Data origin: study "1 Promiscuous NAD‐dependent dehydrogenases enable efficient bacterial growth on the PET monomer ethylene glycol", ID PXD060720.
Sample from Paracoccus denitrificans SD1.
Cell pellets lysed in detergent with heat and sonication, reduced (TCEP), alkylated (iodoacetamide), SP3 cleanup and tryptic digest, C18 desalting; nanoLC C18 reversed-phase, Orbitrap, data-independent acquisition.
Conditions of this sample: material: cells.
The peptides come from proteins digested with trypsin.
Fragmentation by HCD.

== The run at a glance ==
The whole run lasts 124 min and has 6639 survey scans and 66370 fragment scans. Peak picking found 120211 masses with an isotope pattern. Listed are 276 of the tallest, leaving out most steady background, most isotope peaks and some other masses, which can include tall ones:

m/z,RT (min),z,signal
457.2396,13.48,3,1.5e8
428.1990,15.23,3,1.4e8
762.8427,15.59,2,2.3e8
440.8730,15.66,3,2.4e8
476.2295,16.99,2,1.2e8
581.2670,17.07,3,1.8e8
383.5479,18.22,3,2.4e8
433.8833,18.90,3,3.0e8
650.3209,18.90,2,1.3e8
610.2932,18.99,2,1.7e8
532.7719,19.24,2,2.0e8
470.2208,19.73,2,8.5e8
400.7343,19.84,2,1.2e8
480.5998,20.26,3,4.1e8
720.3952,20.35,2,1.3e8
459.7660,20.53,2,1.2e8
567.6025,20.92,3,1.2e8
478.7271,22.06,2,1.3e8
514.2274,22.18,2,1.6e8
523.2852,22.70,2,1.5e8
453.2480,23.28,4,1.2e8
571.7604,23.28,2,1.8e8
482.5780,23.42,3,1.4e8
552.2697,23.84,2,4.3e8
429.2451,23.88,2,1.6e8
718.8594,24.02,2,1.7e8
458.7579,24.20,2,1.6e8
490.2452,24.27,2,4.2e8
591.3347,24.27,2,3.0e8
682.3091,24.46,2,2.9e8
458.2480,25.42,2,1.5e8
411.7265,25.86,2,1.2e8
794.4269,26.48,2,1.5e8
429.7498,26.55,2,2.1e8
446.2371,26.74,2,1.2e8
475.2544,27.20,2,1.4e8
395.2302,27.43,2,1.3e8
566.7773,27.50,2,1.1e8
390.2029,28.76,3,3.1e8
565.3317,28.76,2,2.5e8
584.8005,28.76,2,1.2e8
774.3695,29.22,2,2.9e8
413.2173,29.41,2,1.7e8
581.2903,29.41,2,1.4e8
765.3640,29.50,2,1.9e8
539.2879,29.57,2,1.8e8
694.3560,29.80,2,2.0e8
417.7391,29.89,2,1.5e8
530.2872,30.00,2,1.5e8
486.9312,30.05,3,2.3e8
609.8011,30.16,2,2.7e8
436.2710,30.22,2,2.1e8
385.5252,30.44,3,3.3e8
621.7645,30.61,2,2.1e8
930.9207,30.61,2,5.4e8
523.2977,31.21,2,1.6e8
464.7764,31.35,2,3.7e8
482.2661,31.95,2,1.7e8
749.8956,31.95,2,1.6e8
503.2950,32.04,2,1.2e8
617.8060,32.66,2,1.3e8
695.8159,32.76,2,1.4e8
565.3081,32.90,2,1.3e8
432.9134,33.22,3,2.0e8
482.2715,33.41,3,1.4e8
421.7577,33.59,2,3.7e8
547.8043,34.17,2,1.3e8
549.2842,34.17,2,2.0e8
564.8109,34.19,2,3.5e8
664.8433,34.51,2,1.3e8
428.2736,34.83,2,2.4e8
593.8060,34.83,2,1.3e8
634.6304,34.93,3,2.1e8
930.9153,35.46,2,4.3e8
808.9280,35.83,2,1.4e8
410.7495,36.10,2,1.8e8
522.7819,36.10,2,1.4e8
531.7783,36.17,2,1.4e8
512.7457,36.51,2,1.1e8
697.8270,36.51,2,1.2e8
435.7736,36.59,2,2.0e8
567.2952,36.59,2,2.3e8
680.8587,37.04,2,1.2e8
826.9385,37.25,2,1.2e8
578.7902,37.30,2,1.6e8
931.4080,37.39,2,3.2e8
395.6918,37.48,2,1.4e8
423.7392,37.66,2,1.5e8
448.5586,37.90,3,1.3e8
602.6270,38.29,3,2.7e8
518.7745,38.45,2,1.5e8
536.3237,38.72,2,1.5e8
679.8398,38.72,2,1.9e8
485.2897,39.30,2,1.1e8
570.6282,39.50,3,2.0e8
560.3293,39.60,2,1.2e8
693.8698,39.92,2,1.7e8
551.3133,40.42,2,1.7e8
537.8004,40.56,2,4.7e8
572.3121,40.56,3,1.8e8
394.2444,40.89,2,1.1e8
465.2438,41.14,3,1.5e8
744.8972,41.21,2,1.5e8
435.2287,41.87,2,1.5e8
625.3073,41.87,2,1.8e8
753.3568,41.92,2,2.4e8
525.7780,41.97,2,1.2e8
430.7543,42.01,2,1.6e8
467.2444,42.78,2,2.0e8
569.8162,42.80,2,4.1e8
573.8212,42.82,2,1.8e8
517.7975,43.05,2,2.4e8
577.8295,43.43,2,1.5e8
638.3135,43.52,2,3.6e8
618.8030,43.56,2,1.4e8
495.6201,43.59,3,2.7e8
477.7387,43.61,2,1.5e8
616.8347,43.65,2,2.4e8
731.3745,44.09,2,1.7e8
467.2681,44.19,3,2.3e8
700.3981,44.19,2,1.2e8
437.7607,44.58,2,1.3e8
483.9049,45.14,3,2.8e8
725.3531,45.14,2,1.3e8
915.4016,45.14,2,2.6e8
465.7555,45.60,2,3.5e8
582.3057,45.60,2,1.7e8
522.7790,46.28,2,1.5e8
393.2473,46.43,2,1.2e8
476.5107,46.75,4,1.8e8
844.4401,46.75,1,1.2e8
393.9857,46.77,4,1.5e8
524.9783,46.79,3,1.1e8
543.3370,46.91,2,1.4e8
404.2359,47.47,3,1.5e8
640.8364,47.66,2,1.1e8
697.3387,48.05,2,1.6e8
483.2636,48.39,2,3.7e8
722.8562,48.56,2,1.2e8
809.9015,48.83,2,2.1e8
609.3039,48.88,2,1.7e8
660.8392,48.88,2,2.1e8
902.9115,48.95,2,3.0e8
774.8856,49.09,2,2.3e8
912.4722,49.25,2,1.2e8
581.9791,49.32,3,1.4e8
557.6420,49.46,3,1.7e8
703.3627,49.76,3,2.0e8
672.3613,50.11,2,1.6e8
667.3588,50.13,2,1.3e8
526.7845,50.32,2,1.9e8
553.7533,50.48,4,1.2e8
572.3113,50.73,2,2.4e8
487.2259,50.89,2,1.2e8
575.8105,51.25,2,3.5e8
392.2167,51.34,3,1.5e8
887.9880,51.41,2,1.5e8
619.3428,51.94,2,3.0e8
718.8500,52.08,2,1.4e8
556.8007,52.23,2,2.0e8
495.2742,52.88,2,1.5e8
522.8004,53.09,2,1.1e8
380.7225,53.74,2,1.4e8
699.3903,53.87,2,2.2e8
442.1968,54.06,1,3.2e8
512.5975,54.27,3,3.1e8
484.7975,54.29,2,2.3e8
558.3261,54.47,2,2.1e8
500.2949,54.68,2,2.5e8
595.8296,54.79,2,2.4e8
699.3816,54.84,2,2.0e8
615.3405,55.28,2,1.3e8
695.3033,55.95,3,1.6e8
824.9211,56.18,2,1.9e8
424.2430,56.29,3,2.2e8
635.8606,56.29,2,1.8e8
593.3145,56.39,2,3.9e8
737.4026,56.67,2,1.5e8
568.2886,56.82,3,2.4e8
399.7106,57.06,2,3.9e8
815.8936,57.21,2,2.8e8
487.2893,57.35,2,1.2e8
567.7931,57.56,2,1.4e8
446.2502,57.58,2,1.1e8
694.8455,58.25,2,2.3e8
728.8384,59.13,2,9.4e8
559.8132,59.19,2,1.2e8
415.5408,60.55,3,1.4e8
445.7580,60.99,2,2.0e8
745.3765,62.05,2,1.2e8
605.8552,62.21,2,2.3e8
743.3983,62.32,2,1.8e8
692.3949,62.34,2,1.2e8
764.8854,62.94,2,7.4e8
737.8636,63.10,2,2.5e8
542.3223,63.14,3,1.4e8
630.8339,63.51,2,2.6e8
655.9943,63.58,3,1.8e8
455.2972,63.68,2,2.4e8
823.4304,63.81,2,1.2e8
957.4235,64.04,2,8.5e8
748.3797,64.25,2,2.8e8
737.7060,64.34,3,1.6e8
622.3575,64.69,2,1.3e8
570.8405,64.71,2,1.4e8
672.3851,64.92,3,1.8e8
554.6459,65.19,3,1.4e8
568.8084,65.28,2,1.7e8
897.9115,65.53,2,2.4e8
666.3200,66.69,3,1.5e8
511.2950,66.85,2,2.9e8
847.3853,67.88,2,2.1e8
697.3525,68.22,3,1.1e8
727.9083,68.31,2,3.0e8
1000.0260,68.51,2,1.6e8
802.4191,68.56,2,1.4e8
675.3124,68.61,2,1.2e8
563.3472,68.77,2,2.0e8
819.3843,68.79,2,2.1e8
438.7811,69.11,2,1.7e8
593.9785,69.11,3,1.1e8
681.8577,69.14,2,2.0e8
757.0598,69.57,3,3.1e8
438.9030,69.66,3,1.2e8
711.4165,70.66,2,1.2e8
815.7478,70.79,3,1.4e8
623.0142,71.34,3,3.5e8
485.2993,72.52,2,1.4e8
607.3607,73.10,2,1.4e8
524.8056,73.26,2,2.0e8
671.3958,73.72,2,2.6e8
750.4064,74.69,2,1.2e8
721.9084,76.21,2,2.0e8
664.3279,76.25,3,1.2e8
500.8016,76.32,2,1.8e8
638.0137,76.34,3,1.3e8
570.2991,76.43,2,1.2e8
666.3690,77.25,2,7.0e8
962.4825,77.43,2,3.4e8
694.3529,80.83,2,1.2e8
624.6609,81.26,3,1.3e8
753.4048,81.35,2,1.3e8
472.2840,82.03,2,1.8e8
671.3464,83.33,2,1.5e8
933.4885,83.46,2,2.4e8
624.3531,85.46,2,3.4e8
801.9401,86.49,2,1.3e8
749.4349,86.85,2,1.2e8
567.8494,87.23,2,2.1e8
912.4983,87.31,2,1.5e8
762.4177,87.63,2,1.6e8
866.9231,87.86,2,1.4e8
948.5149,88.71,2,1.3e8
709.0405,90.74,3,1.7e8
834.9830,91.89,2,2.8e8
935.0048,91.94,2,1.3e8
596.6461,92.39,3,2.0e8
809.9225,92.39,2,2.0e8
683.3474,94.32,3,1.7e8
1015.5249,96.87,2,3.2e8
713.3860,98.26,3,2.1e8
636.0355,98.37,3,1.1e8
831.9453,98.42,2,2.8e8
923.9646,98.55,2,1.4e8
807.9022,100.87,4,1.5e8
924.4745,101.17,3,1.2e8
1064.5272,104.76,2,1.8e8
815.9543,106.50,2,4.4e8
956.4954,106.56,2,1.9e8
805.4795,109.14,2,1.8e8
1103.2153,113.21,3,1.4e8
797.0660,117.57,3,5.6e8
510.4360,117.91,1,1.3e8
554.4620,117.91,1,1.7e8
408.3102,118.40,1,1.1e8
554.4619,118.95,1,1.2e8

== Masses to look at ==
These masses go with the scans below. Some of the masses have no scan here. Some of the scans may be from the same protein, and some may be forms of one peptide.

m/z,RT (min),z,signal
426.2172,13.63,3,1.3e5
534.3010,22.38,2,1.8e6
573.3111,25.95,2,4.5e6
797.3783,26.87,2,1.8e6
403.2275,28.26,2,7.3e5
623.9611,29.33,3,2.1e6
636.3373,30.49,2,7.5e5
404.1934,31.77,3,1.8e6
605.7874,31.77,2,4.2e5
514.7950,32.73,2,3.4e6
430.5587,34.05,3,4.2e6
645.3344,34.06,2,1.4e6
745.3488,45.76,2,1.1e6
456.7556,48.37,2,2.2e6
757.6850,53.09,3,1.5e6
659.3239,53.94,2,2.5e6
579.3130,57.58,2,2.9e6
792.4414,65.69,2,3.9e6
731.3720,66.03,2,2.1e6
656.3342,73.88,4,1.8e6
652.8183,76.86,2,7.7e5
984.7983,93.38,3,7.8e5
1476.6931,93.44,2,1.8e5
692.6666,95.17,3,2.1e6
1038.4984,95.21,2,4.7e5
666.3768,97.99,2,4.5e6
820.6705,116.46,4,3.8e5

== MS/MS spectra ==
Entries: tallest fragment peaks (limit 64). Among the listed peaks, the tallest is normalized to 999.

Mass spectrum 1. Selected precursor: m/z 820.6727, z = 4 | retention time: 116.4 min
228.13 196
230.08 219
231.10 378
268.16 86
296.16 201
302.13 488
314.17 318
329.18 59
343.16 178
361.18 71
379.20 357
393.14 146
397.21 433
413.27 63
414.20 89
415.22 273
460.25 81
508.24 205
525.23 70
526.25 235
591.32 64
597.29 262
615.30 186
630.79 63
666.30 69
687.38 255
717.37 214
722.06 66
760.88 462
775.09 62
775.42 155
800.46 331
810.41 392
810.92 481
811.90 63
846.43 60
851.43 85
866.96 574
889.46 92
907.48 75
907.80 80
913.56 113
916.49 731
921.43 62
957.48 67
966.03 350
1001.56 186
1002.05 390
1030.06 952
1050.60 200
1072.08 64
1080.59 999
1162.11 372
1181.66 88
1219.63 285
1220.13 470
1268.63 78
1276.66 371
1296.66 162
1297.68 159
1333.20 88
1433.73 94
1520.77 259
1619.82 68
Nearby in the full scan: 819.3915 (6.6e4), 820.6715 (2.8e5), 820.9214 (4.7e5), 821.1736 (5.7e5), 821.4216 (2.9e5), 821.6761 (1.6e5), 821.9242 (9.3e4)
Peak annotations: internal LN at 228.13, internal ND at 230.08, internal TE at 231.10, b(3)-H2O at 296.16, internal TEA at 302.13, b(3) at 314.17, internal TGAV at 329.18, internal LND at 343.16, y(3) at 361.18, internal NDY at 393.14, b(4)-H2O at 397.21, internal ALND at 414.20, b(4) at 415.22, y(4) at 460.25, b(5)-H2O at 526.25, y(10)^2 at 591.32, b(6)-H2O at 597.29, b(6) at 615.30, y(6) at 687.38, y(12)^2 at 717.37, y(13)^2 at 760.88, y(21)^3 at 775.09, y(21)^3+i at 775.42, y(7) at 800.46, y(14)^2 at 810.41, y(14)^2+i at 810.92, y(23)^3 at 851.43, y(15)^2 at 866.96, y(16)-H2O^2 at 907.48, y(8) at 913.56, y(16)^2 at 916.49, y(17)^2 at 966.03, y(18)^2 at 1001.56, y(18)^2+i at 1002.05, y(19)^2 at 1030.06, y(9) at 1050.60, y(20)-NH3^2 at 1072.08, y(20)^2 at 1080.59, y(21)^2 at 1162.11, y(10) at 1181.66, y(22)^2 at 1219.63, y(22)^2+i at 1220.13, y(23)^2 at 1276.66, y(11) at 1296.66, y(24)^2 at 1333.20, y(12) at 1433.73, y(13) at 1520.77, y(14) at 1619.82
Call: EALTEALNDYTGAVVLVSHDMHLLNLVADR (prob. 99%)

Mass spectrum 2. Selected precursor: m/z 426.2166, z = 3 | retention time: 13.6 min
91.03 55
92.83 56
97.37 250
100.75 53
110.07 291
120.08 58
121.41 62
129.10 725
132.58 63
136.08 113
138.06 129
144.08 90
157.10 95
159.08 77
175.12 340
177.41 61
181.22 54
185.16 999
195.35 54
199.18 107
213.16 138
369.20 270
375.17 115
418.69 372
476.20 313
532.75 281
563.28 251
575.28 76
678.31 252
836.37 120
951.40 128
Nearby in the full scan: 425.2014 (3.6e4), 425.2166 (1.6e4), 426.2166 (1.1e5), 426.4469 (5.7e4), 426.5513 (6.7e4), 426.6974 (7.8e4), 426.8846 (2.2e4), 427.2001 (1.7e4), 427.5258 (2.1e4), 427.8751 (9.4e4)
Peak annotations: Imm-H at 110.07, internal SA at 159.08, y(1) at 175.12, a(2) at 185.16, b(2) at 213.16, y(3) at 369.20, y(7)^2 at 375.17, y(8)^2 at 418.69, y(9)^2 at 476.20, y(10)^2 at 532.75, y(5) at 563.28, y(6) at 678.31, y(8) at 836.37, y(9) at 951.40
Call: VIIDSADGHGHR (prob. 99%)

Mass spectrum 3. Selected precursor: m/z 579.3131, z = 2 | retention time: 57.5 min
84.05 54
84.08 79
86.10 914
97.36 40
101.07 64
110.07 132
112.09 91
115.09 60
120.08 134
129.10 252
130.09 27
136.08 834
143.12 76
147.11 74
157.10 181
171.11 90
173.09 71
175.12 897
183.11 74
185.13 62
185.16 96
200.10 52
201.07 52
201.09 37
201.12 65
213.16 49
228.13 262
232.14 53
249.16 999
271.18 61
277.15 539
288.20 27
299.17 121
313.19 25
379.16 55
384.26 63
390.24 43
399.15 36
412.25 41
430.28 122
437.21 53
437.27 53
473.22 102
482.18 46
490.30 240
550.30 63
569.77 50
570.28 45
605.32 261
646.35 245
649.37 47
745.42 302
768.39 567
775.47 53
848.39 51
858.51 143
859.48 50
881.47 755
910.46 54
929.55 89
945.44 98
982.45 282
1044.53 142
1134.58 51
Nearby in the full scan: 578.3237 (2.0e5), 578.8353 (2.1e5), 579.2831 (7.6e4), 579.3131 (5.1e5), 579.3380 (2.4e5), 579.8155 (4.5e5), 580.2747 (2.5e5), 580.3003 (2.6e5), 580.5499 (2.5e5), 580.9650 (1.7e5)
Peak annotations: Imm-L/I at 86.10, Imm-R-NH3 at 112.09, Imm-Y at 136.08, y(1) at 175.12, a(2) at 249.16, y(2)-NH3 at 271.18, b(2) at 277.15, y(2) at 288.20, b(3) at 390.24, y(4) at 490.30, y(5) at 605.32, y(6) at 768.39, y(7) at 881.47, y(8) at 1044.53
Call: LYLYDTTLR (prob. 99%)
Probably mixed in: GVAALVTDGVVR [z=2] - b(2) at 157.10, b(3) at 228.13, b(4) at 299.17, b(5) at 412.25, y(4) at 430.28, y(6) at 646.35, y(7) at 745.42, y(8) at 858.51

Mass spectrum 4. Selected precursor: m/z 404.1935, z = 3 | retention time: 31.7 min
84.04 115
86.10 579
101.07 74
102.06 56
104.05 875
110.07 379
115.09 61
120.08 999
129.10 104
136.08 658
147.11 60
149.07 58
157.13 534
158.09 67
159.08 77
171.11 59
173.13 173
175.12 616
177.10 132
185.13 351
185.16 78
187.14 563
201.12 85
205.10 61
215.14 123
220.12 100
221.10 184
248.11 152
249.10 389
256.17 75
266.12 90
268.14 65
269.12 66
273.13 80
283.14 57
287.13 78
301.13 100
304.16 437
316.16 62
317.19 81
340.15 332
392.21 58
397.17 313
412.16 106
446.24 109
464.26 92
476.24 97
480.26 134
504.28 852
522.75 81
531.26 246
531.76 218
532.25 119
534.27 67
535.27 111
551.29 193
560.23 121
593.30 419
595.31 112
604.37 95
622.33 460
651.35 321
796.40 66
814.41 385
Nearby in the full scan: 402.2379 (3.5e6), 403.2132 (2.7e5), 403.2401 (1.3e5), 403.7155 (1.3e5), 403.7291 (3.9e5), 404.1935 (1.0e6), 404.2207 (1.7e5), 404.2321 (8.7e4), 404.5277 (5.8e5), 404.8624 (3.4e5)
Peak annotations: Imm-E-H2O at 84.04, Imm-Q at 101.07, Imm-E at 102.06, Imm-M at 104.05, Imm-H at 110.07, Imm-F at 120.08, Imm-Y at 136.08, y(1)-NH3 at 158.09, internal TV-CO at 173.13, y(1) at 175.12, internal TV at 201.12, internal QH at 266.12, internal HY-CO at 273.13, y(2)-NH3 at 287.13, internal HY at 301.13, y(2) at 304.16, b(3) at 397.17, y(7)^2 at 476.24, y(4) at 504.28, y(8)-H2O^2 at 531.26, y(8)-NH3^2 at 531.76, b(4) at 560.23, y(5) at 651.35, y(6)-H2O at 796.40, y(6) at 814.41
Call: MQHYFTVER (prob. 99%)

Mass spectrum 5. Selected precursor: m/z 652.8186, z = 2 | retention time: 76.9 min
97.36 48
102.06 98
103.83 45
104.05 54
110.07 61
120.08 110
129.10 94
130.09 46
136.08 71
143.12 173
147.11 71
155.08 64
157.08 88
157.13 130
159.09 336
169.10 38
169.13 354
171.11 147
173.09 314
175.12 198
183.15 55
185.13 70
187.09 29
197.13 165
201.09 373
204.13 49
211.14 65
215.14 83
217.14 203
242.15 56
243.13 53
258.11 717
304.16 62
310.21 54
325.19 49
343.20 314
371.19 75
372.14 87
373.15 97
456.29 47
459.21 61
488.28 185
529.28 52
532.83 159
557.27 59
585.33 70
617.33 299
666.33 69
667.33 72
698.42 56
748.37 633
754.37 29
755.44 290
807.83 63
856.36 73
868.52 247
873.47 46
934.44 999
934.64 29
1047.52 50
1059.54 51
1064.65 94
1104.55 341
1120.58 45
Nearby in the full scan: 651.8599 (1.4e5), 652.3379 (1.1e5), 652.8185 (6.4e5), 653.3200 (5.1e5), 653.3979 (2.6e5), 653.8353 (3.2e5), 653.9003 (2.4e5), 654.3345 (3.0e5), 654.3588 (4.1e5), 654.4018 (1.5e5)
Peak annotations: Imm-E at 102.06, Imm-M at 104.05, internal GL-CO at 143.12, internal AL-CO at 157.13, Imm-W at 159.09, internal GL at 171.11, a(2) at 173.09, y(1) at 175.12, internal AL at 185.13, b(2) at 201.09, internal LE-CO at 215.14, internal LE at 243.13, b(3) at 258.11, y(2) at 304.16, a(4) at 343.20, b(4) at 371.19, y(7)-NH3^2 at 459.21, y(4) at 488.28, a(5) at 529.28, b(5) at 557.27, y(5) at 617.33, y(6) at 748.37, y(7) at 934.44, y(8) at 1047.52, y(9) at 1104.55
Call: AEGLWMEALER (prob. 99%)

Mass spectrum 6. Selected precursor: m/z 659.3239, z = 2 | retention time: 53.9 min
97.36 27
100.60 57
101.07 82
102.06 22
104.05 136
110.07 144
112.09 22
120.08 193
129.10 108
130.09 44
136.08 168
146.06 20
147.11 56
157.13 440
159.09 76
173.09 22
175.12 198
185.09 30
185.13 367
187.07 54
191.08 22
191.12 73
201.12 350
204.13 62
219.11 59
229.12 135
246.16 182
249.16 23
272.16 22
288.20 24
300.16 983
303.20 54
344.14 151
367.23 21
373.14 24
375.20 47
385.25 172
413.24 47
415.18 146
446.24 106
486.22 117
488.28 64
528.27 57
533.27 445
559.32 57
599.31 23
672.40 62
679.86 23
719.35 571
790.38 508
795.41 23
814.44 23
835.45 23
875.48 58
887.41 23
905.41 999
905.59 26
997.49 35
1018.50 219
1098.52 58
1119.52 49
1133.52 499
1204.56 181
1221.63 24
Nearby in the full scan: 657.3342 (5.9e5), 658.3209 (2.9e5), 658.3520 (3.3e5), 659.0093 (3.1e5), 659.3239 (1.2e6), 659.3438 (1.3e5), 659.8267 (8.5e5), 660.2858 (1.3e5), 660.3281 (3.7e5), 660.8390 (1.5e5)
Peak annotations: Imm-E at 102.06, Imm-R-NH3 at 112.09, a(2) at 157.13, Imm-W at 159.09, y(1) at 175.12, b(2) at 185.13, internal AD at 187.07, internal DI-CO at 201.12, internal DI at 229.12, y(2) at 246.16, a(3) at 272.16, b(3) at 300.16, internal DID at 344.14, y(3) at 375.20, a(4) at 385.25, b(4) at 413.24, internal ADID at 415.18, y(4) at 446.24, b(5) at 528.27, y(5) at 533.27, b(6) at 599.31, y(6) at 719.35, y(7) at 790.38, y(8)-H2O at 887.41, y(8) at 905.41, y(9) at 1018.50, y(10) at 1133.52, y(11) at 1204.56
Call: LADIDAWSAEAR (prob. 99%)

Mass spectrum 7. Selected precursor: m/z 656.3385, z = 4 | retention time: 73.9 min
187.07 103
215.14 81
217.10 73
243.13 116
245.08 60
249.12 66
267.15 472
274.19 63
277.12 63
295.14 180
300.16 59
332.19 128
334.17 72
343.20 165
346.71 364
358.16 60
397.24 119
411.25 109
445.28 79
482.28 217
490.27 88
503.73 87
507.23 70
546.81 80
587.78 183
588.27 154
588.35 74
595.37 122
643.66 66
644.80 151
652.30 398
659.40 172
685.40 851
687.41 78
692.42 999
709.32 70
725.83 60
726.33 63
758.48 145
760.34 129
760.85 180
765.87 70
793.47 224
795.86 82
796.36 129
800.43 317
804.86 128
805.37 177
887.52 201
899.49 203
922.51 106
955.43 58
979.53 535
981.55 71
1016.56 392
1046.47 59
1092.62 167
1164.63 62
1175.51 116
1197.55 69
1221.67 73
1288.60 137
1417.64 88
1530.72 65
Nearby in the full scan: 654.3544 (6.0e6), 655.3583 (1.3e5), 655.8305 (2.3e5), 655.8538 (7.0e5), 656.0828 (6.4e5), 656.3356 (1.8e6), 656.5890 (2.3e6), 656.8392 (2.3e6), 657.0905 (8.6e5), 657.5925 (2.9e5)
Peak annotations: y(2) at 274.19, internal ELG at 300.16, b(3) at 334.17, y(6)^2 at 346.71, internal DEL at 358.16, y(7)^2 at 397.24, y(3) at 411.25, y(4) at 482.28, y(9)^2 at 490.27, y(10)^2 at 546.81, y(5) at 595.37, b(11)^2 at 644.80, y(6) at 692.42, b(13)^2 at 765.87, y(7) at 793.47, y(8) at 922.51, y(9) at 979.53, y(10) at 1092.62, y(11) at 1221.67, b(11) at 1288.60, b(13) at 1530.72
Call: IGYFAQHQVDELELGETPIAHVR (prob. 99%)
Probably mixed in: FFEEVTLLGQK [z=2] - b(2) at 295.14, y(3) at 332.19, y(4) at 445.28, b(5) at 652.30, y(6) at 659.40, y(7) at 758.48, y(8) at 887.52, y(9) at 1016.56

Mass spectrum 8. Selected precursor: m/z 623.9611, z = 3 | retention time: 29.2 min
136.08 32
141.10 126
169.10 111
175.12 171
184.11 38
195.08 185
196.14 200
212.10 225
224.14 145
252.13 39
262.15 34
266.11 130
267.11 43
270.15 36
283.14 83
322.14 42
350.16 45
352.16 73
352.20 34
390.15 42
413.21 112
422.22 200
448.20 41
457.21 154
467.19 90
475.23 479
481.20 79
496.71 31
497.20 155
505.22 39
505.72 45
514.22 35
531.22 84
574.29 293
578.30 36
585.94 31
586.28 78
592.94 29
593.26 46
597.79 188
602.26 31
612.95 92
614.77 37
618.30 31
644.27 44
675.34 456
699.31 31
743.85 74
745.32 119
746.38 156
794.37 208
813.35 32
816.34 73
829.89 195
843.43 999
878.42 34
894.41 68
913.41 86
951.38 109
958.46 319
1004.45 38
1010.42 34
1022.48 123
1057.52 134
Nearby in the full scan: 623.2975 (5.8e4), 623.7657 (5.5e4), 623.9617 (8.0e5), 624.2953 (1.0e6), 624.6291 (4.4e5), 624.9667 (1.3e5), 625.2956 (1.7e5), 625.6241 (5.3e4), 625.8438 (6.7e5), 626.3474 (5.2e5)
Peak annotations: Imm-Y at 136.08, internal PA-CO at 141.10, internal PA at 169.10, y(1) at 175.12, a(2) at 184.11, b(2)-NH3 at 195.08, b(2) at 212.10, internal PAT-H2O at 252.13, b(3)-NH3 at 266.11, internal EH at 267.11, internal PAT at 270.15, b(3) at 283.14, internal HVD at 352.16, y(8)-H2O^2 at 413.21, y(8)^2 at 422.22, b(8)-NH3^2 at 448.20, y(4) at 475.23, internal EHVD at 481.20, b(9)-H2O^2 at 505.22, b(9)-NH3^2 at 505.72, b(9)^2 at 514.22, internal TYEH at 531.22, y(5) at 574.29, y(16)^3 at 585.94, y(11)^2 at 597.79, y(6) at 675.34, internal PATYEH at 699.31, y(13)^2 at 743.85, y(7) at 746.38, y(14)^2 at 794.37, b(7) at 813.35, y(15)^2 at 829.89, y(8) at 843.43, y(16)^2 at 878.42, b(8)-H2O at 894.41, y(9) at 958.46, b(9)-NH3 at 1010.42, y(10) at 1057.52
Call: NPATYEHVDPATVGNER (prob. 99%)

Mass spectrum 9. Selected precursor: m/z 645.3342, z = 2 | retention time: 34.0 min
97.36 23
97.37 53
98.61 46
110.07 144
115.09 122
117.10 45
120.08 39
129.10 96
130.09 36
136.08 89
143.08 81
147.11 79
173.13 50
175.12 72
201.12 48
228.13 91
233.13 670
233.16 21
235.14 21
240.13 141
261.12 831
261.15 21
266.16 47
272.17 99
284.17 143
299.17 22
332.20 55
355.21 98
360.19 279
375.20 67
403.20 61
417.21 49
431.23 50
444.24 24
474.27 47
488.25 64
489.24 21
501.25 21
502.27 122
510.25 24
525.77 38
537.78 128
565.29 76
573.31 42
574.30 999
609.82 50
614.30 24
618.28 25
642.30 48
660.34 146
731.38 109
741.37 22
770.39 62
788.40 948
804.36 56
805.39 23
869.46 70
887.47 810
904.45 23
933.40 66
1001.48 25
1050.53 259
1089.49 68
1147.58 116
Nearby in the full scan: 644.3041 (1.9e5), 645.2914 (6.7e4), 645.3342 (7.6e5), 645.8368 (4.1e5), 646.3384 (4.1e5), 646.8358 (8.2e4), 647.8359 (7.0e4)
Peak annotations: Imm-H at 110.07, a(2) at 115.09, Imm-F at 120.08, y(1)-H2O at 129.10, y(1)-NH3 at 130.09, Imm-Y at 136.08, b(2) at 143.08, y(1) at 147.11, internal VGA at 228.13, internal PY-CO at 233.13, b(3) at 240.13, internal PY at 261.12, y(2)-H2O at 266.16, y(2) at 284.17, y(3) at 355.21, internal PYV at 360.19, a(4) at 375.20, b(4) at 403.20, internal PYVG at 417.21, internal APYV at 431.23, y(9)^2 at 444.24, a(5) at 474.27, internal PYVGA at 488.25, b(5) at 502.27, y(10)^2 at 525.77, y(11)-H2O^2 at 565.29, y(5) at 573.31, y(11)^2 at 574.30, y(12)^2 at 609.82, y(6) at 660.34, y(7) at 731.38, b(9)-H2O at 770.39, y(9)-H2O at 869.46, y(9) at 887.47, y(10) at 1050.53, y(11) at 1147.58
Call: AAPYVGASAFAHK (prob. 99%)
Probably mixed in: VTGVEWEAGGER [z=2] - y(1) at 175.12, b(2) at 201.12, y(5) at 489.24, y(6) at 618.28, y(7) at 804.36, y(8) at 933.40

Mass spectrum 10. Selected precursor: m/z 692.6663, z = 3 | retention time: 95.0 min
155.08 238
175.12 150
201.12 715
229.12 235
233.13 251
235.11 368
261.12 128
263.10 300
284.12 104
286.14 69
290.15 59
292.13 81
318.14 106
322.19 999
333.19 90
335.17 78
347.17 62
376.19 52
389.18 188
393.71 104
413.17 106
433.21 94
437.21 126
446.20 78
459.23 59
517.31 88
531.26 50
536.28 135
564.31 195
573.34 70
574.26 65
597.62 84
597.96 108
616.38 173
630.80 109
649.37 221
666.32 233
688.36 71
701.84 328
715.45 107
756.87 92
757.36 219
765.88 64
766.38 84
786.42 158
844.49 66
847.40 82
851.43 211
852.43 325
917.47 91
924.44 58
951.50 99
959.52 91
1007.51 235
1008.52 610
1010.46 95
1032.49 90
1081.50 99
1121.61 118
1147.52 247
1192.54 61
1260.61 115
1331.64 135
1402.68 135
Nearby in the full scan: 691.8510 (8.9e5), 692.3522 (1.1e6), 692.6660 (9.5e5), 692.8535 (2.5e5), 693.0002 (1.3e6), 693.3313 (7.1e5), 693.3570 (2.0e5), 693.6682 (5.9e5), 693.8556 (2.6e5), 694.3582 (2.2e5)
Peak annotations: internal GP at 155.08, y(1) at 175.12, a(2) at 201.12, b(2) at 229.12, internal PY-CO at 233.13, internal DF-CO at 235.11, internal PY at 261.12, internal DF at 263.10, b(3) at 286.14, internal YQ at 292.13, internal GPY at 318.14, y(2) at 322.19, internal PYQ at 389.18, y(6)^2 at 393.71, y(3) at 437.21, internal GPYQ at 446.20, y(7)^2 at 459.23, internal PYQAA at 531.26, y(4) at 536.28, y(9)^2 at 574.26, y(15)^3 at 597.62, y(15)^3+i at 597.96, y(10)^2 at 630.80, y(5) at 649.37, y(11)^2 at 666.32, y(12)^2 at 701.84, y(13)-H2O^2 at 756.87, y(13)-NH3^2 at 757.36, y(13)^2 at 765.88, y(13)^2+i at 766.38, y(6) at 786.42, y(14)^2 at 847.40, y(7) at 917.47, y(16)^2 at 924.44, y(8) at 1032.49, y(9) at 1147.52, y(10) at 1260.61, y(11) at 1331.64, y(12) at 1402.68
Call: DLGPYQAAIDDMHLVDFR (prob. 99%)

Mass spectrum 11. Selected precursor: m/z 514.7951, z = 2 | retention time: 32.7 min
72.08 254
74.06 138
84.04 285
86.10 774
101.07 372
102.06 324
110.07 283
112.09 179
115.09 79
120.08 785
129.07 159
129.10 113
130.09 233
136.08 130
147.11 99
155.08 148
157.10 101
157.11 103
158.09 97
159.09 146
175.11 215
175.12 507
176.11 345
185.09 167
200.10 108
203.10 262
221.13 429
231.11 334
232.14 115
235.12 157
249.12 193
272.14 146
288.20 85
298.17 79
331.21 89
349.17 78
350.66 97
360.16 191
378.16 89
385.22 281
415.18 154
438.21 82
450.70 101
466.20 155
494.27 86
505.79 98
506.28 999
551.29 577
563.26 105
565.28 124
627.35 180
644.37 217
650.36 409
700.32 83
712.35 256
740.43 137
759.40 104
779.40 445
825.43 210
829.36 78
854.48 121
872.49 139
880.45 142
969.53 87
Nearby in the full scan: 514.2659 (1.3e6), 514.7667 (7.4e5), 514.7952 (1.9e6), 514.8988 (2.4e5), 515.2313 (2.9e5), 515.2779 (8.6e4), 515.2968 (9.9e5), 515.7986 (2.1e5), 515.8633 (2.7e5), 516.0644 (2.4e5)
Peak annotations: Imm-E-H2O at 84.04, Imm-L/I at 86.10, Imm-E at 102.06, Imm-R-NH3 at 112.09, y(1)-H2O at 157.11, y(1)-NH3 at 158.09, y(1) at 175.12, b(4)-NH3^2 at 249.12, y(2)-NH3 at 272.14, b(3) at 385.22, p-H2O^2 at 505.79, p-NH3^2 at 506.28, b(5) at 627.35, y(5) at 644.37, b(6) at 740.43, y(6) at 759.40, b(7) at 854.48, y(7) at 872.49
Call: RLDEILNR (prob. 99%)
Probably mixed in: FTEVGYVGR [z=2] - y(2) at 232.14, y(3) at 331.21, b(3) at 378.16, y(4) at 494.27, y(5) at 551.29, y(6) at 650.36, y(7) at 779.40, y(8) at 880.45

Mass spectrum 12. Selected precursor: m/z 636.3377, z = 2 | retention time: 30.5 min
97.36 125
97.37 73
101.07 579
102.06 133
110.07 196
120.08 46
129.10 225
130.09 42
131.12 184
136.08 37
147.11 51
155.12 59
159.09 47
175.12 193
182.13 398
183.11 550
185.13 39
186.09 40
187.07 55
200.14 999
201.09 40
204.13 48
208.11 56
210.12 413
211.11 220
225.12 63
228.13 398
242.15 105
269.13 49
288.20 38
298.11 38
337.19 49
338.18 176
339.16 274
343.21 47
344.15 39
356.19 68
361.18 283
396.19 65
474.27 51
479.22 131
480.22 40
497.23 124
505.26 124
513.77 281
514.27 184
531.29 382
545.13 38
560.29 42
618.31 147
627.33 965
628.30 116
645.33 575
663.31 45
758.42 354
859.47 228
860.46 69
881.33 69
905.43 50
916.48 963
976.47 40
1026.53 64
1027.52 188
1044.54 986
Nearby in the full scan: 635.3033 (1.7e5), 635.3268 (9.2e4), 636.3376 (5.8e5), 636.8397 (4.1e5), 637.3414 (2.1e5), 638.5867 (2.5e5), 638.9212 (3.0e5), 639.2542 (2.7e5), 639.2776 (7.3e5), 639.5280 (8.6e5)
Peak annotations: a(1) at 101.07, Imm-E at 102.06, y(1) at 175.12, internal QG at 186.09, internal GE at 187.07, a(2) at 200.14, b(2)-H2O at 210.12, b(2)-NH3 at 211.11, b(2) at 228.13, b(3)-H2O at 338.18, b(3)-NH3 at 339.16, y(3)-NH3 at 344.15, b(3) at 356.19, y(3) at 361.18, b(4)-NH3 at 396.19, y(4) at 474.27, b(5)-NH3 at 497.23, y(10)-H2O^2 at 513.77, b(5) at 514.27, y(5) at 531.29, y(6)-NH3 at 628.30, y(6) at 645.33, y(7) at 758.42, y(8) at 859.47, y(9) at 916.48, y(10)-H2O at 1026.53, y(10)-NH3 at 1027.52, y(10) at 1044.54
Call: QVQGTLNGLGER (prob. 99%)

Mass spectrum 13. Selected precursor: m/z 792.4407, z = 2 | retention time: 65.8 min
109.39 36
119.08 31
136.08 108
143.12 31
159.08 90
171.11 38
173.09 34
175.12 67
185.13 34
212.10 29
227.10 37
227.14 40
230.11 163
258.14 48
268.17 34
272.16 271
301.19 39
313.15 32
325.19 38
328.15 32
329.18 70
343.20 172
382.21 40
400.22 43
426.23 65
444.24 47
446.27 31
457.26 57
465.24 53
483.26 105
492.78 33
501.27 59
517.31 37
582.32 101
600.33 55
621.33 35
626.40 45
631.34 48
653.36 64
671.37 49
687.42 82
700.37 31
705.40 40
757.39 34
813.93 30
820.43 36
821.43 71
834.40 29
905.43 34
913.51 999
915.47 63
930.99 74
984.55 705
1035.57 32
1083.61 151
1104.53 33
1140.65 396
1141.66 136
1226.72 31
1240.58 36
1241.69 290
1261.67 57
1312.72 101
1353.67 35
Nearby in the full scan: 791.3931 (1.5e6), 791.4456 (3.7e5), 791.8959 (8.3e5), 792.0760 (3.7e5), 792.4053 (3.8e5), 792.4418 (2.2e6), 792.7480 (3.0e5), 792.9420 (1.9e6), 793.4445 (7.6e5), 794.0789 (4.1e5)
Peak annotations: internal VA-CO at 143.12, b(2) at 159.08, internal VA at 171.11, internal AT at 173.09, y(1) at 175.12, internal AL at 185.13, internal ATG-H2O at 212.10, internal PE at 227.10, internal ATG at 230.11, internal TGV at 258.14, internal VAP at 268.17, b(3) at 272.16, b(4)-H2O at 325.19, internal ATGV at 329.18, b(4) at 343.20, y(8)-NH3^2 at 400.22, b(5)-H2O at 426.23, b(5) at 444.24, y(4) at 446.27, y(9)^2 at 457.26, b(6)-H2O at 483.26, y(10)^2 at 492.78, b(6) at 501.27, y(5) at 517.31, b(7)-H2O at 582.32, b(7) at 600.33, b(8)-H2O at 653.36, b(8) at 671.37, y(7) at 687.42, y(9) at 913.51, y(10) at 984.55, y(11) at 1083.61, y(12) at 1140.65, y(13) at 1241.69, y(14) at 1312.72
Call: SALATGVAPEGLAGLTR (prob. 99%)

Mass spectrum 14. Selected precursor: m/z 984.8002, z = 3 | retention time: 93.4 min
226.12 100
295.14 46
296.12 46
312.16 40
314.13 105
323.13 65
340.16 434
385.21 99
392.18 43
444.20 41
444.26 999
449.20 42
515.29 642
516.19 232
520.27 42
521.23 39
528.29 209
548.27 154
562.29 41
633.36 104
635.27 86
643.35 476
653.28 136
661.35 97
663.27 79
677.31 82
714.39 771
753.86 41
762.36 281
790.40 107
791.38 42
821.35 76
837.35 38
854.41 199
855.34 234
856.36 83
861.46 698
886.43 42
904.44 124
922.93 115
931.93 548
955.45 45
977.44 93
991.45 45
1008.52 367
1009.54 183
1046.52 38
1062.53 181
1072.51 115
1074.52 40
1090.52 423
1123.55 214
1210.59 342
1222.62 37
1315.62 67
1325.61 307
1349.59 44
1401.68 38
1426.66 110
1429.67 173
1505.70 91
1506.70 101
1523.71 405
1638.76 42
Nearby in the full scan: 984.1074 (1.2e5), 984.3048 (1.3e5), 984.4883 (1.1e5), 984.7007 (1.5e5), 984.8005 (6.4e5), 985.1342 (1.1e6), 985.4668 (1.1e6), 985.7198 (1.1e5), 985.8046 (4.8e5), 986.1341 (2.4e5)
Peak annotations: internal PGA at 226.12, internal PTD-H2O at 296.12, internal PTD at 314.13, internal PGAN at 340.16, b(4) at 385.21, internal DYI at 392.18, y(4) at 444.26, y(5) at 515.29, internal PTDSD at 516.19, a(5) at 520.27, internal DYIE at 521.23, b(5) at 548.27, y(10)^2 at 562.29, a(6) at 633.36, y(6) at 643.35, b(6) at 661.35, internal PTDSDF at 663.27, y(7) at 714.39, y(14)-NH3^2 at 753.86, y(14)^2 at 762.36, b(7) at 790.40, y(8) at 861.46, b(9)-H2O at 886.43, b(9) at 904.44, y(18)-H2O^2 at 922.93, y(18)^2 at 931.93, y(9) at 1008.52, a(10) at 1062.53, b(10)-H2O at 1072.51, b(10) at 1090.52, y(10) at 1123.55, y(11) at 1210.59, b(13) at 1315.62, y(12) at 1325.61, a(14) at 1401.68, y(13) at 1426.66, b(14) at 1429.67, y(14)-H2O at 1505.70, y(14)-NH3 at 1506.70, y(14) at 1523.71
Call: LGVDYIEGGWPGANPTDSDFFAQAPATR (prob. 99%)

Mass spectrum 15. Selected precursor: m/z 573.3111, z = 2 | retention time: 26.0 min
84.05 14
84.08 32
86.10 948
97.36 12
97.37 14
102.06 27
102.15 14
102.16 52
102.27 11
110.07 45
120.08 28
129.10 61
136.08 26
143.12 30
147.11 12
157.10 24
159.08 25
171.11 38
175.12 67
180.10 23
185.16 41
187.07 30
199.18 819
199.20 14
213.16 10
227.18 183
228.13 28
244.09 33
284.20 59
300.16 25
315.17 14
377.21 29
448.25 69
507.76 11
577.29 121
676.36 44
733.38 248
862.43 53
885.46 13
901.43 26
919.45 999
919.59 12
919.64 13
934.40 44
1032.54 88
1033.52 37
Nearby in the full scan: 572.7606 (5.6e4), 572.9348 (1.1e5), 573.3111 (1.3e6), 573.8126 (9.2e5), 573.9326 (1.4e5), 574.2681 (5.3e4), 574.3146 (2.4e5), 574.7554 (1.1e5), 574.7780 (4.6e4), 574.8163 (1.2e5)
Peak annotations: Imm-E-H2O at 84.05, Imm-L/I at 86.10, Imm-E at 102.06, internal GV-CO at 129.10, internal IG-CO at 143.12, internal GV at 157.10, internal GE-CO at 159.08, internal IG at 171.11, y(1) at 175.12, internal GE at 187.07, a(2) at 199.18, b(2) at 227.18, internal GEG at 244.09, b(3) at 284.20, internal IGE at 300.16, y(3) at 377.21, y(4) at 448.25, y(10)-H2O^2 at 507.76, y(5) at 577.29, y(6) at 676.36, y(7) at 733.38, y(8) at 862.43, y(9)-H2O at 901.43, y(9) at 919.45, y(10) at 1032.54
Call: IIGEGVEATTR (prob. 99%)

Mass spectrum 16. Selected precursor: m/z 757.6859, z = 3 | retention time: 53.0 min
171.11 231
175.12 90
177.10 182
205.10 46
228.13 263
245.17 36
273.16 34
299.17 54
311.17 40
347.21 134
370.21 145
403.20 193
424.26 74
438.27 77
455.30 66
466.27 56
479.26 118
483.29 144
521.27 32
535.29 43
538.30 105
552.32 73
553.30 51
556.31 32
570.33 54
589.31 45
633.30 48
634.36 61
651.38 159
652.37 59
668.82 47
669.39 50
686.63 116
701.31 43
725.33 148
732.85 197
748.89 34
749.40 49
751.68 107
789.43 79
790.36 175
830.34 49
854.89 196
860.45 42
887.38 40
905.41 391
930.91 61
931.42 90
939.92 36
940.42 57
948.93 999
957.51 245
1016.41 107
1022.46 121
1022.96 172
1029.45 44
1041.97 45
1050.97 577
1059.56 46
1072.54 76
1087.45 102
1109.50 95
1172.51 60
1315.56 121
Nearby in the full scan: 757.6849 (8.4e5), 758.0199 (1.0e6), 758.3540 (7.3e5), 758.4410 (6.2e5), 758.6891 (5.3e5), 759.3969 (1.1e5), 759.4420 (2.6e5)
Peak annotations: b(2) at 171.11, y(1) at 175.12, internal GF-CO at 177.10, internal GF at 205.10, b(3) at 228.13, y(11)^2 at 633.30, y(12)^2 at 668.82, y(6) at 725.33, y(13)^2 at 732.85, p-H2O^3 at 751.68, y(14)^2 at 790.36, y(15)^2 at 854.89, y(16)^2 at 905.41, y(17)-H2O^2 at 939.92, y(17)-NH3^2 at 940.42, y(17)^2 at 948.93, y(18)^2 at 1022.46, y(18)^2+i at 1022.96, y(19)-H2O^2 at 1041.97, y(19)^2 at 1050.97, y(10) at 1109.50
Call: GLGFSTEDQARPTADYSGGWR (prob. 99%)

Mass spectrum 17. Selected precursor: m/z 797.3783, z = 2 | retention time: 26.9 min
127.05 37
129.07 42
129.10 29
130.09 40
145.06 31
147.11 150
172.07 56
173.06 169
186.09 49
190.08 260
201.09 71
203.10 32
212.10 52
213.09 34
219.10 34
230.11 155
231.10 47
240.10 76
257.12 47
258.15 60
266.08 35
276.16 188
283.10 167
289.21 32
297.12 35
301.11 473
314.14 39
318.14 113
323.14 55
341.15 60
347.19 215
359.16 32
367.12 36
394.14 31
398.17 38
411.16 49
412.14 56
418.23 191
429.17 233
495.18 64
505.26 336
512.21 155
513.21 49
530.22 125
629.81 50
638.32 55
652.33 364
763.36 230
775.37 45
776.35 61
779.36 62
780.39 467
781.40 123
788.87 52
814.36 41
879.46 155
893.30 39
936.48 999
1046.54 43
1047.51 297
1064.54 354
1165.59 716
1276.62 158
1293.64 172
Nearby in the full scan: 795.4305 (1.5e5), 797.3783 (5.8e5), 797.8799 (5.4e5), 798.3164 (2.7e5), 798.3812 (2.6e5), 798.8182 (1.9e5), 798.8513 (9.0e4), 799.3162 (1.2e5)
Peak annotations: y(1)-H2O at 129.10, y(1)-NH3 at 130.09, a(2) at 145.06, y(1) at 147.11, b(2) at 173.06, internal GQ at 186.09, internal AE at 201.09, internal QT-H2O at 212.10, internal QT at 230.11, internal QQ at 257.12, y(2)-H2O at 258.15, y(2) at 276.16, b(3)-H2O at 283.10, b(3) at 301.11, internal GQQ at 314.14, y(3) at 347.19, internal SAAE at 359.16, b(4)-H2O at 411.16, b(4)-NH3 at 412.14, y(4) at 418.23, b(4) at 429.17, y(5) at 505.26, b(5)-H2O at 512.21, b(5) at 530.22, y(12)-H2O^2 at 638.32, y(6) at 652.33, y(7)-NH3 at 763.36, y(7) at 780.39, p-NH3^2 at 788.87, b(8) at 814.36, y(8) at 879.46, y(9) at 936.48, y(10)-H2O at 1046.54, y(10)-NH3 at 1047.51, y(10) at 1064.54, y(11) at 1165.59, y(12)-NH3 at 1276.62, y(12) at 1293.64
Call: DGQQTQGVQFSAAEK (prob. 99%)

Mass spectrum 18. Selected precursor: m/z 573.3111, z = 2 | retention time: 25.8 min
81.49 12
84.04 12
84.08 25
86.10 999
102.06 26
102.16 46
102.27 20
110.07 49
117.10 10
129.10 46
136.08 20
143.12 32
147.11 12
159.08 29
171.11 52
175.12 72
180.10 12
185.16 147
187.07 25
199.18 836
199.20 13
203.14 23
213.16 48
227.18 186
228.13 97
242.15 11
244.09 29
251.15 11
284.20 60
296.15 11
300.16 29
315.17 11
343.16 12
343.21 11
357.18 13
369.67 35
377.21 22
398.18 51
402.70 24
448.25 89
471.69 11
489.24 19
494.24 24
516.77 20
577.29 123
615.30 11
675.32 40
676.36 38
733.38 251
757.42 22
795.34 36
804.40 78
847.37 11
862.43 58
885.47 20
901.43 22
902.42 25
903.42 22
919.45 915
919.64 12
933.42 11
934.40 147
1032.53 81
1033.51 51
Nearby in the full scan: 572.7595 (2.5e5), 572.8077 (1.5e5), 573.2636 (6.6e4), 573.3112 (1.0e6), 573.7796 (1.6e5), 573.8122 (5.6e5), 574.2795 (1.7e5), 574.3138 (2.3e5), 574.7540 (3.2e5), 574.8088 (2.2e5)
The same precursor as scan 15 and at about the same time. Recurring here: scan 15's y(3), y(4), y(5), y(6), y(7), y(8), y(9) and y(10).
Peak annotations: Imm-E-H2O at 84.04, Imm-L/I at 86.10, Imm-E at 102.06, internal IG-CO at 143.12, internal GE-CO at 159.08, internal IG at 171.11, y(1) at 175.12, internal GE at 187.07, a(2) at 199.18, b(2) at 227.18, internal GEG at 244.09, b(3) at 284.20, internal IGE at 300.16, internal GEGV at 343.16, internal IGEG at 357.18, y(3) at 377.21, y(4) at 448.25, y(10)^2 at 516.77, y(5) at 577.29, y(6) at 676.36, y(7) at 733.38, y(8) at 862.43, y(9)-H2O at 901.43, y(9)-NH3 at 902.42, y(9) at 919.45, y(10) at 1032.53
Call: IIGEGVEATTR (prob. 99%)

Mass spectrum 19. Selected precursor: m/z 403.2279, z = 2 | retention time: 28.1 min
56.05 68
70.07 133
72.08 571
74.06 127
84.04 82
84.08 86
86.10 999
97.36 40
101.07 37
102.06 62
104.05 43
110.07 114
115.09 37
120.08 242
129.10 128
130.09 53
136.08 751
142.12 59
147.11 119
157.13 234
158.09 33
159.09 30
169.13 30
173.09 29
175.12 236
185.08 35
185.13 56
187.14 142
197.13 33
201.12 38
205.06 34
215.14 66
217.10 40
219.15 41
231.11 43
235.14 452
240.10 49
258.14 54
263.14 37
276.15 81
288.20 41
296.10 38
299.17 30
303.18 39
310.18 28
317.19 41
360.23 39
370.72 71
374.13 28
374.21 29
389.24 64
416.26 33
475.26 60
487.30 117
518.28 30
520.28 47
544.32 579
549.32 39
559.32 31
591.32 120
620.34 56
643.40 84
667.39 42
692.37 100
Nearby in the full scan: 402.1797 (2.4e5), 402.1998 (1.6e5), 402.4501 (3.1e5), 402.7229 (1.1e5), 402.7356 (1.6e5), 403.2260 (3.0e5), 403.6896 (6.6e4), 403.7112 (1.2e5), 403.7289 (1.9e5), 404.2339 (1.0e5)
Peak annotations: Imm-T at 74.06, Imm-E-H2O at 84.04, Imm-K-NH3 at 84.08, Imm-L/I at 86.10, Imm-E at 102.06, Imm-M at 104.05, y(1)-H2O at 129.10, y(1)-NH3 at 130.09, y(1) at 147.11, a(2) at 187.14, b(2)-H2O at 197.13, b(2) at 215.14, y(2)-H2O at 258.14, y(2) at 276.15, y(3) at 389.24, y(4) at 520.28, y(5) at 591.32, y(6) at 692.37
Call: LTAMLEK (prob. 99%)

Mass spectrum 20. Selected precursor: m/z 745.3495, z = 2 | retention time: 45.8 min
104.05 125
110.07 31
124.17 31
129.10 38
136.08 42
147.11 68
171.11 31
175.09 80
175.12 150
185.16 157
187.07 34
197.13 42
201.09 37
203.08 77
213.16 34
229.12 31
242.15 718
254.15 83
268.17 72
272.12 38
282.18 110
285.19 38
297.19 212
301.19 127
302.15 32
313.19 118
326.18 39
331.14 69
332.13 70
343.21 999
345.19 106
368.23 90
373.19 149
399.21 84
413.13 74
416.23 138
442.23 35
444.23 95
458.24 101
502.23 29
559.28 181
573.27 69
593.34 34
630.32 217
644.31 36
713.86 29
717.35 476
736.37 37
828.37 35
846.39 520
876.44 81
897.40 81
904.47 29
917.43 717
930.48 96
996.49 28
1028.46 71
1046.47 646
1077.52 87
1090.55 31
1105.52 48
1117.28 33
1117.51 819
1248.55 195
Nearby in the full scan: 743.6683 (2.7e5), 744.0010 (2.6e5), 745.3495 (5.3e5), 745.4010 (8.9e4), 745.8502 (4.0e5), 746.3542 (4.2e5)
Peak annotations: Imm-M at 104.05, internal GL at 171.11, internal MA-CO at 175.09, y(1) at 175.12, internal AE at 201.09, internal MA at 203.08, b(3) at 242.15, internal AEA at 272.12, internal GLM at 302.15, y(3)-NH3 at 326.18, internal MAE at 332.13, y(3) at 343.21, a(4) at 345.19, b(4) at 373.19, b(5) at 444.23, y(4) at 458.24, y(5) at 559.28, b(6) at 573.27, y(6) at 630.32, b(7) at 644.31, y(7) at 717.35, y(8) at 846.39, y(9) at 917.43, y(10)-H2O at 1028.46, y(10) at 1046.47, y(11) at 1117.51, y(12) at 1248.55
Call: AGLMAEAESATDPAR (prob. 99%)

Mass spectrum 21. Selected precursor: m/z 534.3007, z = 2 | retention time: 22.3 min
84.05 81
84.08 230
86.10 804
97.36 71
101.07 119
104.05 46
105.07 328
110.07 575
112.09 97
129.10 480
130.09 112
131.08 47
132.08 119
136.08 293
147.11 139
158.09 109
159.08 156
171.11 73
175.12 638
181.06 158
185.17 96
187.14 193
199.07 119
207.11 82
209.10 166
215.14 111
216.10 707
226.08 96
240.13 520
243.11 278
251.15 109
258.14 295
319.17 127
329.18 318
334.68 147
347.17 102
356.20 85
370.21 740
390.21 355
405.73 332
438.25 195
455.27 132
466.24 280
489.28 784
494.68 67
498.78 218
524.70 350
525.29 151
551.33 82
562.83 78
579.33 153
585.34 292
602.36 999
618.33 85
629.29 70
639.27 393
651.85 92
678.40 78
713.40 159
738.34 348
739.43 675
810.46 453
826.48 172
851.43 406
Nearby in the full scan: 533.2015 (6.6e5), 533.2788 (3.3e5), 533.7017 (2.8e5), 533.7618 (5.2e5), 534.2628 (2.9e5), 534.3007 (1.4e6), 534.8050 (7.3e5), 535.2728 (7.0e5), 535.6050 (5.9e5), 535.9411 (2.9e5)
Peak annotations: Imm-L/I at 86.10, Imm-H at 110.07, Imm-R-NH3 at 112.09, a(2) at 131.08, y(1)-NH3 at 158.09, b(2) at 159.08, internal VA at 171.11, y(1) at 175.12, internal AH at 209.10, internal ASG at 216.10, b(3)-H2O at 240.13, internal HL at 251.15, b(3) at 258.14, y(3) at 319.17, b(4) at 329.18, y(7)^2 at 370.21, y(4) at 390.21, y(8)^2 at 405.73, a(5) at 438.25, y(9)^2 at 455.27, b(5) at 466.24, y(5) at 489.28, y(10)^2 at 498.78, p-H2O^2 at 525.29, a(6) at 551.33, b(6) at 579.33, y(6)-NH3 at 585.34, y(6) at 602.36, b(7) at 678.40, y(7) at 739.43, y(8) at 810.46
Call: ASVAHLVASGR (prob. 99%)

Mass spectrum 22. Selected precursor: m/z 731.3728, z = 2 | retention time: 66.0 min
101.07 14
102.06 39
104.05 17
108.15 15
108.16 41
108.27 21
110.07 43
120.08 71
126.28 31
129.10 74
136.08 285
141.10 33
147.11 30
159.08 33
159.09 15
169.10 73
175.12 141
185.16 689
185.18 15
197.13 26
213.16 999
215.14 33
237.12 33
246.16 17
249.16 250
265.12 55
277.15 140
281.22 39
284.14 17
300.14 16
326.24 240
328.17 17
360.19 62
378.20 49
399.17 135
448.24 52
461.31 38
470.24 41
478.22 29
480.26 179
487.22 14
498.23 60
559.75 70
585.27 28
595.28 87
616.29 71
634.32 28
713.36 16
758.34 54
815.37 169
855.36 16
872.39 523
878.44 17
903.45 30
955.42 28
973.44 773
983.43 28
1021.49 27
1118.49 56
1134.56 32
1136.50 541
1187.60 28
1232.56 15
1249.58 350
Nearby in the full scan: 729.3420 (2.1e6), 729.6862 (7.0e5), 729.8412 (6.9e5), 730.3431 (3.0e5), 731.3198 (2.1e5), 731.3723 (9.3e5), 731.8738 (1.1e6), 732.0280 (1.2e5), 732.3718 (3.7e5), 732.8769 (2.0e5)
Peak annotations: Imm-F at 120.08, Imm-Y at 136.08, internal TG at 159.08, y(1) at 175.12, a(2) at 185.16, b(2) at 213.16, internal YT-CO at 237.12, y(2) at 246.16, internal LY-CO at 249.16, internal YT at 265.12, internal LY at 277.15, b(3) at 326.24, internal LYT-H2O at 360.19, internal LYT at 378.20, y(9)-H2O^2 at 478.22, y(4) at 480.26, y(9)^2 at 487.22, y(10)-H2O^2 at 559.75, y(5) at 595.28, y(11)-H2O^2 at 616.29, y(7) at 815.37, y(8)-NH3 at 855.36, y(8) at 872.39, y(9)-H2O at 955.42, y(9) at 973.44, y(10)-H2O at 1118.49, y(10) at 1136.50, y(11)-NH3 at 1232.56, y(11) at 1249.58
Call: LVLYTGGYDSFAR (prob. 99%)

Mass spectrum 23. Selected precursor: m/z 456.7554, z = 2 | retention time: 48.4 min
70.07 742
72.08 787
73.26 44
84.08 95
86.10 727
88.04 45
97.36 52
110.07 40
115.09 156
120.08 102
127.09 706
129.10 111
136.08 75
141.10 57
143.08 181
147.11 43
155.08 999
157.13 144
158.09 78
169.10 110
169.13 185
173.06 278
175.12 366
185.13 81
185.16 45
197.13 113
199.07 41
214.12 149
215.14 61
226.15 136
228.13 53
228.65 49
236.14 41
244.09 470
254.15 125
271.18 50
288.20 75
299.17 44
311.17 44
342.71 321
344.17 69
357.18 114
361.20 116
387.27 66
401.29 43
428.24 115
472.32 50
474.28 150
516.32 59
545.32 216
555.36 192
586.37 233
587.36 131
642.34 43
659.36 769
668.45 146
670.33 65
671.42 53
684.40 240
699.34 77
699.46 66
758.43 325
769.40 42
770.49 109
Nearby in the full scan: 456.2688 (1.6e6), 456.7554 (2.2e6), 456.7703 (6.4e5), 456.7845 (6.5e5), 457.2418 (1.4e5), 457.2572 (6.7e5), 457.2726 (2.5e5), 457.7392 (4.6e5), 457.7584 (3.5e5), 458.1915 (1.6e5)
Peak annotations: Imm-P at 70.07, Imm-V at 72.08, Imm-L/I at 86.10, a(2) at 127.09, b(2) at 155.08, internal AL-CO at 157.13, y(1)-NH3 at 158.09, internal PV-CO at 169.13, y(1) at 175.12, internal AL at 185.13, internal PV at 197.13, internal VN at 214.12, a(3) at 226.15, b(3)-H2O at 236.14, b(3) at 254.15, internal NAL at 299.17, internal PVN at 311.17, y(2)-NH3 at 344.17, y(2) at 361.20, y(7)^2 at 428.24, y(3) at 474.28, y(4) at 545.32, y(5)-NH3 at 642.34, y(5) at 659.36, y(6) at 758.43
Call: GPVNALWR (prob. 99%)
Probably mixed in: DGALVPALR [z=2] - b(2) at 173.06, b(3) at 244.09, y(2) at 288.20, b(4) at 357.18, y(5) at 555.36, y(6) at 668.45

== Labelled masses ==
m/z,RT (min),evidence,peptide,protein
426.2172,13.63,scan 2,VIIDSADGHGHR,Citramalate synthase (A1B9D4)
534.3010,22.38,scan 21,ASVAHLVASGR,Citramalate synthase (A1B9D4)
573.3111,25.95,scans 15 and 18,IIGEGVEATTR,Citramalate synthase (A1B9D4)
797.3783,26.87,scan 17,DGQQTQGVQFSAAEK,Citramalate synthase (A1B9D4)
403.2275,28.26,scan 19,LTAMLEK,ABC transporter related protein (A1B2V0)
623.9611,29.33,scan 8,NPATYEHVDPATVGNER,Citramalate synthase (A1B9D4)
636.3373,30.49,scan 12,QVQGTLNGLGER,Citramalate synthase (A1B9D4)
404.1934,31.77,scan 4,MQHYFTVER,Citramalate synthase (A1B9D4)
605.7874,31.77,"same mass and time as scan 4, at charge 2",MQHYFTVER,Citramalate synthase (A1B9D4)
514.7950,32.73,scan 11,RLDEILNR,Citramalate synthase (A1B9D4)
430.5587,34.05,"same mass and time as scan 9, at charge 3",AAPYVGASAFAHK,Citramalate synthase (A1B9D4)
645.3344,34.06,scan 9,AAPYVGASAFAHK,Citramalate synthase (A1B9D4)
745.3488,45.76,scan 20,AGLMAEAESATDPAR,ABC transporter related protein (A1B2V0)
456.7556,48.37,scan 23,GPVNALWR,Citramalate synthase (A1B9D4)
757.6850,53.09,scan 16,GLGFSTEDQARPTADYSGGWR,ABC transporter related protein (A1B2V0)
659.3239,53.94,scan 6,LADIDAWSAEAR,ABC transporter related protein (A1B2V0)
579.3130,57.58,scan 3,LYLYDTTLR,Citramalate synthase (A1B9D4)
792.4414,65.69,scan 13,SALATGVAPEGLAGLTR,Citramalate synthase (A1B9D4)
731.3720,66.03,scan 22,LVLYTGGYDSFAR,ABC transporter related protein (A1B2V0)
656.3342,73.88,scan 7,IGYFAQHQVDELELGETPIAHVR,ABC transporter related protein (A1B2V0)
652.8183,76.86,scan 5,AEGLWMEALER,ABC transporter related protein (A1B2V0)
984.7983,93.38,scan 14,LGVDYIEGGWPGANPTDSDFFAQAPATR,Citramalate synthase (A1B9D4)
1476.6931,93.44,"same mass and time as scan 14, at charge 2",LGVDYIEGGWPGANPTDSDFFAQAPATR,Citramalate synthase (A1B9D4)
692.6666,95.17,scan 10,DLGPYQAAIDDMHLVDFR,Citramalate synthase (A1B9D4)
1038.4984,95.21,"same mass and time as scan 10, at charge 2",DLGPYQAAIDDMHLVDFR,Citramalate synthase (A1B9D4)
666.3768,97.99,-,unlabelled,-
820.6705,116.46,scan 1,EALTEALNDYTGAVVLVSHDMHLLNLVADR,ABC transporter related protein (A1B2V0)

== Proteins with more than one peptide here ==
- Scans 1, 5, 6, 7, 16, 19, 20 and 22: 8 peptides of ABC transporter related protein (Pden_1747, A1B2V0). These scans cover residues 92-106, 114-125, 132-152, 221-233, 374-396, 464-493, 558-564 and 598-608 of its 615 residues.
- Scans 2, 3, 4, 8, 9, 10, 11, 12, 13, 14, 15, 17, 18, 21 and 23: 14 peptides of Citramalate synthase (Pden_4062, A1B9D4). These scans cover residues 6-29, 39-66, 127-137, 228-239, 260-276, 280-287, 292-304, 315-331, 397-405, 452-459, 464-481 and 484-506 of its 540 residues.